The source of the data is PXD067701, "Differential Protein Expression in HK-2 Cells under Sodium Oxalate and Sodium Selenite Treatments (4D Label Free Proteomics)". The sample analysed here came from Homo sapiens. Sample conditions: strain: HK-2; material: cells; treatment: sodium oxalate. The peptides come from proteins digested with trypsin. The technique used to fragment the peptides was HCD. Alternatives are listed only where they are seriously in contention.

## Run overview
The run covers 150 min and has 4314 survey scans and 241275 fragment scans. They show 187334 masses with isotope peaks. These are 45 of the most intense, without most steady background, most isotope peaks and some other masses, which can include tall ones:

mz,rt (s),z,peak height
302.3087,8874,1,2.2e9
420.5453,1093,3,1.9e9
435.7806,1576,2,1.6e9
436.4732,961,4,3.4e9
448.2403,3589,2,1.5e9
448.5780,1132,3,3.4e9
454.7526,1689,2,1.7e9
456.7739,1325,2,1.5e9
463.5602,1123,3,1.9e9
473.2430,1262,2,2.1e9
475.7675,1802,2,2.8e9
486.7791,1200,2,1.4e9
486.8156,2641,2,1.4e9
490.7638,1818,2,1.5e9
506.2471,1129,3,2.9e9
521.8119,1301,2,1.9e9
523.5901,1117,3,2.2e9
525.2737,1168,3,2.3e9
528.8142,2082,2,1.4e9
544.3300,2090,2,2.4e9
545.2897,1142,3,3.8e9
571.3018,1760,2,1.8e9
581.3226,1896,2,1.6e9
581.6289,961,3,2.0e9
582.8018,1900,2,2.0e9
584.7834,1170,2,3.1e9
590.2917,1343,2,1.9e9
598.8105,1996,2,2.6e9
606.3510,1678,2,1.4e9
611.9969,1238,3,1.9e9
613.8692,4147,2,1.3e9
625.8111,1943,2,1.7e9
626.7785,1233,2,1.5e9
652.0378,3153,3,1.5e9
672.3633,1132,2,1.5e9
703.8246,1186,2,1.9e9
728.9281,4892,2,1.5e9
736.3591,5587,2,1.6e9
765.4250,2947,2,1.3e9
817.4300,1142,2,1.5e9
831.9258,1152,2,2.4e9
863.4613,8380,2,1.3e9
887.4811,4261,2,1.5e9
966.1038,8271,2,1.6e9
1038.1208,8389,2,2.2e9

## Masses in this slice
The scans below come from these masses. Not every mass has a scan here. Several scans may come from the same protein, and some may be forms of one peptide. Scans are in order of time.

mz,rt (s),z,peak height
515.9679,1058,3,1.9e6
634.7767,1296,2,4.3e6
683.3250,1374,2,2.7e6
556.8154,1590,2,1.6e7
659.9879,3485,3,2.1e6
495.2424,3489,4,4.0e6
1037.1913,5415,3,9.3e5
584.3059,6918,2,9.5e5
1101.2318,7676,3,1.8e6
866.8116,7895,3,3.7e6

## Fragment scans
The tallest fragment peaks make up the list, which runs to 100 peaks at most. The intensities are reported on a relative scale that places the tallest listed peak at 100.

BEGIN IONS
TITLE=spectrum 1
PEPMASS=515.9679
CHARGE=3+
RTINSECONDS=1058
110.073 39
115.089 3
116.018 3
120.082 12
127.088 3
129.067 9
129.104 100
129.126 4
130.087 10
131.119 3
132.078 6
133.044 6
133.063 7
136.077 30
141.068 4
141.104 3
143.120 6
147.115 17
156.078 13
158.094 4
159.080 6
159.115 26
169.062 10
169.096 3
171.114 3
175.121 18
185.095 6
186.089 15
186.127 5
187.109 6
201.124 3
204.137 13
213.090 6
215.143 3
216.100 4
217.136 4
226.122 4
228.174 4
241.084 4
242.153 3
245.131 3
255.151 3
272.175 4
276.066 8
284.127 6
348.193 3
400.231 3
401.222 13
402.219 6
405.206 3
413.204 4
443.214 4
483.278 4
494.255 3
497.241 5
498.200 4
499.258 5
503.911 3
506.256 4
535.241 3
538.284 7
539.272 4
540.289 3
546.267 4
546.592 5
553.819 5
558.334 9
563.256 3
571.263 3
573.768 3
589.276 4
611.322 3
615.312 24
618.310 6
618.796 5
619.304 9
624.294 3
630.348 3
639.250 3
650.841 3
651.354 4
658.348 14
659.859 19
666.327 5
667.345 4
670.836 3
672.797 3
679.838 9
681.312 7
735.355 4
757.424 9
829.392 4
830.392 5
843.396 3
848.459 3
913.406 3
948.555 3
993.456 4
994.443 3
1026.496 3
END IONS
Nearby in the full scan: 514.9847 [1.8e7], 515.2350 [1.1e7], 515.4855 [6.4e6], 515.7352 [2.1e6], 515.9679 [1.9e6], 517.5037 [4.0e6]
Marked peaks:
y(1)-H2O: 129.104
imm. Y: 136.077
y(12)^2: 659.859
y(1): 147.115
y(1)-NH3: 130.087
y(5): 558.334
y(10)^2: 553.819
y(12)-NH3^2: 651.354
b(2): 228.174
y(8): 948.555
y(12)-H2O^2: 650.841
y(11)^2: 611.322
y(3): 348.193
Putative IDs:
1. VKPDGTYVKPLSNK - 0.75
2. another sequence or form - 0.25
From: Peroxisomal acyl-coenzyme A oxidase 1 (ACOX1, Q15067), if the peptide is right

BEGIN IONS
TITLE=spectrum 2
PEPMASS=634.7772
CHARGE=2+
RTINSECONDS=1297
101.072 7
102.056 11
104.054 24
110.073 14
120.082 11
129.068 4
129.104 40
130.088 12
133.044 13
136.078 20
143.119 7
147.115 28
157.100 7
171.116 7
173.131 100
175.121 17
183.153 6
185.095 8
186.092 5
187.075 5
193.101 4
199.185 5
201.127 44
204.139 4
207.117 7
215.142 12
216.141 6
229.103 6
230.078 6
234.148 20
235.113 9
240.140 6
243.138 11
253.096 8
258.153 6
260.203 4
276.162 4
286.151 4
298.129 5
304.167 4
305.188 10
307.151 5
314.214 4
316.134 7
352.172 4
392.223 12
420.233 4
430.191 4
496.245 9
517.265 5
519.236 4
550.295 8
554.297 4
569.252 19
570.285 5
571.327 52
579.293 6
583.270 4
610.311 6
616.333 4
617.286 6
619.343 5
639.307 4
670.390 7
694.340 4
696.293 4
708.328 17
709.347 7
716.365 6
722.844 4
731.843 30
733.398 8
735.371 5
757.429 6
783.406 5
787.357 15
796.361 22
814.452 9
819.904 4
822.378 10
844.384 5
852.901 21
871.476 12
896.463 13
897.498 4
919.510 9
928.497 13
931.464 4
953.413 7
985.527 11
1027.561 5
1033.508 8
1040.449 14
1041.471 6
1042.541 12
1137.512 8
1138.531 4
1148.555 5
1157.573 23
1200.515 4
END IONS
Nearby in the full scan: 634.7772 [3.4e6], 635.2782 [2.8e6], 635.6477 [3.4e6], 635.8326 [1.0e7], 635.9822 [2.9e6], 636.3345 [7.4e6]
Marked peaks:
y(1)-H2O: 129.104
y(1): 147.115
imm. M: 104.054
imm. Y: 136.078
y(10)^2: 569.252
y(6): 708.328
y(9): 1040.449
y(1)-NH3: 130.088
imm. E: 102.056
y(7): 822.378
y(4): 496.245
y(10): 1137.512
b(3): 316.134
y(8): 953.413
b(2): 229.103
b(3)-H2O: 298.129
y(2): 276.162
Putative IDs:
1. MPSMNPDGYEK - 0.99
From: Carboxypeptidase D (CPD, O75976)

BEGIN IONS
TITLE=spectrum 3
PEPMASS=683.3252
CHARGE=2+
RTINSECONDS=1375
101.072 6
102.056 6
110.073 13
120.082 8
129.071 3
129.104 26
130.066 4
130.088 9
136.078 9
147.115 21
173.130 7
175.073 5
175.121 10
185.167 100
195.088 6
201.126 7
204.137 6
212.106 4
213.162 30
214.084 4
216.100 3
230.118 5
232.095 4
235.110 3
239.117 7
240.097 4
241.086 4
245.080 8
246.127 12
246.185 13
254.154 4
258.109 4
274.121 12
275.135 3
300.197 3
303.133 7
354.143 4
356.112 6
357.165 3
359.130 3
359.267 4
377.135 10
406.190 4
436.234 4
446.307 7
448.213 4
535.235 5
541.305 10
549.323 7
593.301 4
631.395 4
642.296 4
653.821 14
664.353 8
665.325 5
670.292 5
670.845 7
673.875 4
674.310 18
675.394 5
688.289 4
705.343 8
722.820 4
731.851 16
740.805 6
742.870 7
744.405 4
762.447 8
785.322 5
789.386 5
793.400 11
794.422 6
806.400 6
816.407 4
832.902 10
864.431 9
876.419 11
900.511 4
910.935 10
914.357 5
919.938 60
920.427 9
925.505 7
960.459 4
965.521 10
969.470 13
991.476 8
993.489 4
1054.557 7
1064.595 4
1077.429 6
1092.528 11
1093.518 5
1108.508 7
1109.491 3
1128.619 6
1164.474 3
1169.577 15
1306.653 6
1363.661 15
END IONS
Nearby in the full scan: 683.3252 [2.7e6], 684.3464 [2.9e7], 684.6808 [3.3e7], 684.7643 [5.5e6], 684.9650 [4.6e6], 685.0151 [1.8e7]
Marked peaks:
parent-H2O^2: 674.310
a(2): 246.127
b(2): 274.121
y(10): 1092.528
y(1): 175.121
y(8): 920.427
y(6): 705.343
y(9): 991.476
imm. E: 102.056
y(7): 806.400
y(4): 535.235
b(9): 960.459
y(3): 406.190
Putative IDs:
1. SWTANTGIEAC(cam)R - 0.85
2. another sequence or form - 0.15
From: Peroxisomal acyl-coenzyme A oxidase 1 (ACOX1, Q15067)

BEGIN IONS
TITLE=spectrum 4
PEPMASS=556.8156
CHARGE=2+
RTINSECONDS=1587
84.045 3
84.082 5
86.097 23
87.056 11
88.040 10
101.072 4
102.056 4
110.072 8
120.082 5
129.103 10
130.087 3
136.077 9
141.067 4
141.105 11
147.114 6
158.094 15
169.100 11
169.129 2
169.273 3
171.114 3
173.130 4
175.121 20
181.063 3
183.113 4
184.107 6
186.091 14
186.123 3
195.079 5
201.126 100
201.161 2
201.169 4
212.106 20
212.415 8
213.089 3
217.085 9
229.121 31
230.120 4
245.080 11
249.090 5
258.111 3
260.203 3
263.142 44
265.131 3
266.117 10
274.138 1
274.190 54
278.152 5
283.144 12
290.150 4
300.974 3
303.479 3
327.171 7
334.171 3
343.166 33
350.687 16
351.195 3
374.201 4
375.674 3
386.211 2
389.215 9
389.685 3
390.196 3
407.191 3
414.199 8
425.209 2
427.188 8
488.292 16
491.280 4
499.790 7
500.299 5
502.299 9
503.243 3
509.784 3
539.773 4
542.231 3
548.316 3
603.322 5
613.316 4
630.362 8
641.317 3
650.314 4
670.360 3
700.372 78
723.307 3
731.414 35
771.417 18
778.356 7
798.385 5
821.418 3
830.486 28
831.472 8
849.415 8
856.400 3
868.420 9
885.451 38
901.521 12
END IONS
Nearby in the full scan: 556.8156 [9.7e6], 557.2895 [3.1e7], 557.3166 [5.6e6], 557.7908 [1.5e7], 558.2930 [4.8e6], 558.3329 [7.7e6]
Marked peaks:
y(6): 731.414
y(7): 830.486
imm. L/I: 86.097
b(2): 212.106
y(1): 175.121
y(1)-NH3: 158.094
y(8): 901.521
b(3): 283.144
a(1): 87.056
b(3)-NH3: 266.117
imm. D: 88.040
y(3): 389.215
y(4): 502.299
y(5): 630.362
y(9)^2: 499.790
a(2): 184.107
b(2)-NH3: 195.079
imm. Q: 101.072
y(2): 290.150
y(9)-NH3^2: 491.280
b(3)-H2O: 265.131
imm. Q-NH3: 84.045
Putative IDs:
1. NPAVTQLVDR - 0.99
From: Carboxypeptidase D (CPD, O75976)

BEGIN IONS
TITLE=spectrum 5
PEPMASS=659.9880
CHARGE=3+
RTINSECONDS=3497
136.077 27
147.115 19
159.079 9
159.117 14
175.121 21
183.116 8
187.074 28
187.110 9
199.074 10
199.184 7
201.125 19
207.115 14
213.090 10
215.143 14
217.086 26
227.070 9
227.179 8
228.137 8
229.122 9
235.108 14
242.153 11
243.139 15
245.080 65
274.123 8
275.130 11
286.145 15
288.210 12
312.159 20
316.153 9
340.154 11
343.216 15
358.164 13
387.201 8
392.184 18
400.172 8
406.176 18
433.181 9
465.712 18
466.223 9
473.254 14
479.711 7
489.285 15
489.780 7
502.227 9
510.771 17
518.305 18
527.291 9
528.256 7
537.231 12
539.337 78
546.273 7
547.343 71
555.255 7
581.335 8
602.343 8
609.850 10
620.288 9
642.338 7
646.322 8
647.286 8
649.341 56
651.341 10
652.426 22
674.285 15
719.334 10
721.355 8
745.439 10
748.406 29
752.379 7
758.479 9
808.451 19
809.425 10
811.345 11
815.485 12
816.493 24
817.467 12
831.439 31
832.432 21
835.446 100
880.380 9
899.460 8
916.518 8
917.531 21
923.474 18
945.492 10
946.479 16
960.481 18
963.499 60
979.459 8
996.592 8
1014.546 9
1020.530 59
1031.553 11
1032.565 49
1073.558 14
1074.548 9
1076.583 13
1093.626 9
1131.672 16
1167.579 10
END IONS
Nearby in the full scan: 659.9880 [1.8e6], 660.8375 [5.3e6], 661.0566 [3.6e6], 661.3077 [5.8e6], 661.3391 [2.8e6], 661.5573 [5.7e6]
Marked peaks:
y(8): 1020.530
y(1): 175.121
y(6): 808.451
y(7): 923.474
b(6)^2: 406.176
y(8)^2: 510.771
b(5): 674.285
a(2): 235.108
y(2): 288.210
b(4): 537.231
b(6): 811.345
b(3): 400.172
y(11)^2: 721.355
b(7)^2: 479.711
Putative IDs:
1. DFHHHHFPDMEIFLR - 0.90
From: Carboxypeptidase D (CPD, O75976)
Likely interfering peptide: EDIQSVMTEIR [z=2] - b(2) 245.080, b(3) 358.164, y(5) 649.341, y(6) 748.406, y(7) 835.446, y(8) 963.499, y(9) 1076.583

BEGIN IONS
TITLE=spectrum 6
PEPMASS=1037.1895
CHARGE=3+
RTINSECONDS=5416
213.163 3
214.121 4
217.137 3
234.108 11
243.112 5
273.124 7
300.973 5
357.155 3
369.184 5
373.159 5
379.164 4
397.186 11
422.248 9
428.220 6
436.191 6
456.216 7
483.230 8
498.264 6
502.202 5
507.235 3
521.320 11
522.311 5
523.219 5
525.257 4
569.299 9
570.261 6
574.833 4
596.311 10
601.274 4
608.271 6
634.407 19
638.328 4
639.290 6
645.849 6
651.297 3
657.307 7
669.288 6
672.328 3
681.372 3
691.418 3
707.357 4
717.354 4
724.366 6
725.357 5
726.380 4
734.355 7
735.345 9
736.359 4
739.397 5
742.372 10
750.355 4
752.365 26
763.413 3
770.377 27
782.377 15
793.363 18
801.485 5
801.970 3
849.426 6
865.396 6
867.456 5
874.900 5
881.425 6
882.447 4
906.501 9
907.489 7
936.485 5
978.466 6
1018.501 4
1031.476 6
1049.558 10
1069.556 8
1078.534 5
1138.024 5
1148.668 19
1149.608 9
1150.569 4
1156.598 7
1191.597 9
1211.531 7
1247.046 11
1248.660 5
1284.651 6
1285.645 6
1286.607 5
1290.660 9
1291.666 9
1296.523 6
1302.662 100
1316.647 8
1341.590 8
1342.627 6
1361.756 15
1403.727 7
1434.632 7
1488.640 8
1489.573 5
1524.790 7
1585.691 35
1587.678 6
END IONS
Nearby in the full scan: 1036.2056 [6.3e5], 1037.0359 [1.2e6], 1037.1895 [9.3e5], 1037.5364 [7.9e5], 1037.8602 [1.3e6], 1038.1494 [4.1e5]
Marked peaks:
y(14): 1585.691
y(14)^2: 793.363
b(14): 1361.756
b(11): 1049.558
y(5): 569.299
y(13): 1488.640
y(12): 1341.590
b(15): 1524.790
y(4): 498.264
y(15)^2: 874.900
y(7): 739.397
y(19)-H2O^2: 1078.534
y(8): 867.456
b(10): 936.485
b(12)^2: 574.833
b(14)^2: 681.372
b(2): 213.163
Putative IDs:
1. VLSANLHGGSLVVNYPFDDDEQGLATYSK - 0.90
From: Carboxypeptidase D (CPD, O75976)

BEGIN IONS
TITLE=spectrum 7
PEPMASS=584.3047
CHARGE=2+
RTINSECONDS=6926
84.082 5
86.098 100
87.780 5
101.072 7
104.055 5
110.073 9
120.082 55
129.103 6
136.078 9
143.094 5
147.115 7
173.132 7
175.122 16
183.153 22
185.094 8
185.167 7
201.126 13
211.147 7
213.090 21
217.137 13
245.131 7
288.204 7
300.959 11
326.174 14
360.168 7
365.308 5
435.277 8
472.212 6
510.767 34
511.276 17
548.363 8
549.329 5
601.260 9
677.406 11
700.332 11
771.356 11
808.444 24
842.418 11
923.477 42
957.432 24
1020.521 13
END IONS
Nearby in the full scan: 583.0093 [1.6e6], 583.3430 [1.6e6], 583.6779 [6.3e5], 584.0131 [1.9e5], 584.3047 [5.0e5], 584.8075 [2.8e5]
Relative to scan 5, the neutral mass is about 810.35 Da lighter. Shared peaks include scan 5's y(1), y(2), y(6), y(7), y(8) and y(8)^2.
Marked peaks:
imm. L/I: 86.098
imm. F: 120.082
y(7): 923.477
y(8)^2: 510.767
y(6): 808.444
int. PD: 213.090
y(1): 175.122
y(8): 1020.521
a(2): 217.137
y(5): 677.406
y(3): 435.277
int. PD-CO: 185.094
y(4): 548.363
y(2): 288.204
b(2): 245.131
imm. M: 104.055
Putative IDs:
1. FPDMEIFLR - 0.99
From: Carboxypeptidase D (CPD, O75976)

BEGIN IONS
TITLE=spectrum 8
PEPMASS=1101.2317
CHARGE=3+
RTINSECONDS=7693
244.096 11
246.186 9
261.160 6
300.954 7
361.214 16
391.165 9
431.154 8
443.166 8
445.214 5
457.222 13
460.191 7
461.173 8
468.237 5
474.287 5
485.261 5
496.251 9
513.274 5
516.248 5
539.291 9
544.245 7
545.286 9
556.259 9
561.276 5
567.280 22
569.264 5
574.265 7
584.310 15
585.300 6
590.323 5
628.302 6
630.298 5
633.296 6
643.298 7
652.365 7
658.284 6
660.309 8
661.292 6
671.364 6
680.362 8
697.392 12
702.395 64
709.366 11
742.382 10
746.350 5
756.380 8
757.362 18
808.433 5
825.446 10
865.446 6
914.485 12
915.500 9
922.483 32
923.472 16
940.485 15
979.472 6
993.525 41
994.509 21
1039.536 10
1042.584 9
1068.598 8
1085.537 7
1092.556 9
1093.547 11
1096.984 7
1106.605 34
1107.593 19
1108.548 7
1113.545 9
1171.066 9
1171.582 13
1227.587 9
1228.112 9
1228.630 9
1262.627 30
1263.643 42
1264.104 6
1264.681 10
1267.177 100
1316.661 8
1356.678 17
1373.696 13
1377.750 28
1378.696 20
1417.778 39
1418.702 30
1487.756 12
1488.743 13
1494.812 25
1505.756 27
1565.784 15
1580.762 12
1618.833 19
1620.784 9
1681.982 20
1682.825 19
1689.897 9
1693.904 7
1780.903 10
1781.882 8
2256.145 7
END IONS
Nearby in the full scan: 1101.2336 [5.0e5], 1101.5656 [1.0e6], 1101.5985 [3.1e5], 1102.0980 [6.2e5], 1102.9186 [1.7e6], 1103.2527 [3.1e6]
Marked peaks:
b(25)^2: 1356.678
y(13): 1580.762
y(8): 914.485
b(2): 244.096
y(12)^2: 709.366
y(15): 1780.903
b(3): 391.165
y(22)^2: 1227.587
y(21)^2: 1171.066
y(20)^2: 1113.545
y(9): 1042.584
b(16): 1620.784
b(6)-H2O: 660.309
b(4)-NH3: 461.173
b(4)-H2O: 460.191
b(6)-NH3: 661.292
y(2): 261.160
y(5): 590.323
y(9)-NH3^2: 513.274
Putative IDs:
1. QDFSLSVALDGGSMLVTYPYDKPVQTVENK - 0.90
From: Carboxypeptidase D (CPD, O75976)

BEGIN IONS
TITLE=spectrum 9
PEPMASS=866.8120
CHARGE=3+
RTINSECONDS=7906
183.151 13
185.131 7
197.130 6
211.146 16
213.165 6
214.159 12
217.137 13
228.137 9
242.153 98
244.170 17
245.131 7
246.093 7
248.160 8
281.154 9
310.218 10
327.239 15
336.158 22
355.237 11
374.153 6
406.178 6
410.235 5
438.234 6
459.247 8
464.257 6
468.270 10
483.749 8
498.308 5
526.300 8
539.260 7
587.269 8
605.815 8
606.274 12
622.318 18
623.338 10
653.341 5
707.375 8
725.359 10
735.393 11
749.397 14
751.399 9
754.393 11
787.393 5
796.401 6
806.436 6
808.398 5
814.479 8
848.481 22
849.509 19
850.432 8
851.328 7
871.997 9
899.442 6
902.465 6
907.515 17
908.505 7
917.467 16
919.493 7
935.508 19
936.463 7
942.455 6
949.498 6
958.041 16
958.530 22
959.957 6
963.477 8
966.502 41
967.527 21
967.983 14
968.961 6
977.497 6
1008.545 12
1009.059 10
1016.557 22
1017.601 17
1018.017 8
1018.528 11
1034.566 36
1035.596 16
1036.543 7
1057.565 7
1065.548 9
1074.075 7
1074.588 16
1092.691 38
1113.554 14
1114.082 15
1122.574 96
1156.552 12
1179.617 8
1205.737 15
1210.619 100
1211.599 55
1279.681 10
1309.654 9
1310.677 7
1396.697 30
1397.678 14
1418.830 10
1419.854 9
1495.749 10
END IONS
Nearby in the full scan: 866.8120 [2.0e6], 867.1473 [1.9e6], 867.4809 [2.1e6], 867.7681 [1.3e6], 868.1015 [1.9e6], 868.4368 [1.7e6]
Marked peaks:
y(10): 1210.619
b(3): 242.153
y(21)^2: 1122.574
y(8): 966.502
y(12): 1396.697
y(17)^2: 917.467
y(21)-NH3^2: 1114.082
a(4): 327.239
y(9): 1113.554
y(18)^2: 967.983
a(3): 214.159
y(6): 754.393
b(4): 355.237
y(13): 1495.749
y(11): 1309.654
y(20)-NH3^2: 1065.548
y(8)^2: 483.749
y(2): 248.160
y(10)^2: 605.815
y(20)^2: 1074.075
y(14)-NH3^2: 808.398
y(5): 653.341
Putative IDs:
1. AGILPLVTGSGHVSVPFPDTYEITK - 0.99
From: Signal peptidase complex subunit 3 (SPCS3, P61009)

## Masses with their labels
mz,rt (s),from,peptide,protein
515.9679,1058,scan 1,VKPDGTYVKPLSNK (uncertain),"ACOX1, if the peptide is right"
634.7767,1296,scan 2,MPSMNPDGYEK,CPD
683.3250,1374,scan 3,SWTANTGIEAC(cam)R,ACOX1
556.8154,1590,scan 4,NPAVTQLVDR,CPD
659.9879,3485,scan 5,DFHHHHFPDMEIFLR,CPD
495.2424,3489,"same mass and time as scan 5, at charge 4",DFHHHHFPDMEIFLR,CPD
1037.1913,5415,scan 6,VLSANLHGGSLVVNYPFDDDEQGLATYSK,CPD
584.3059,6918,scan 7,FPDMEIFLR,CPD
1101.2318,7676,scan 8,QDFSLSVALDGGSMLVTYPYDKPVQTVENK,CPD
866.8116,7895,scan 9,AGILPLVTGSGHVSVPFPDTYEITK,SPCS3

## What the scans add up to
- Scans 2, 4, 5, 6, 7 and 8: 6 peptides of Carboxypeptidase D (CPD, O75976). These scans cover residues 500-514, 603-613, 665-693, 1018-1027 and 1087-1116 of its 1380 residues.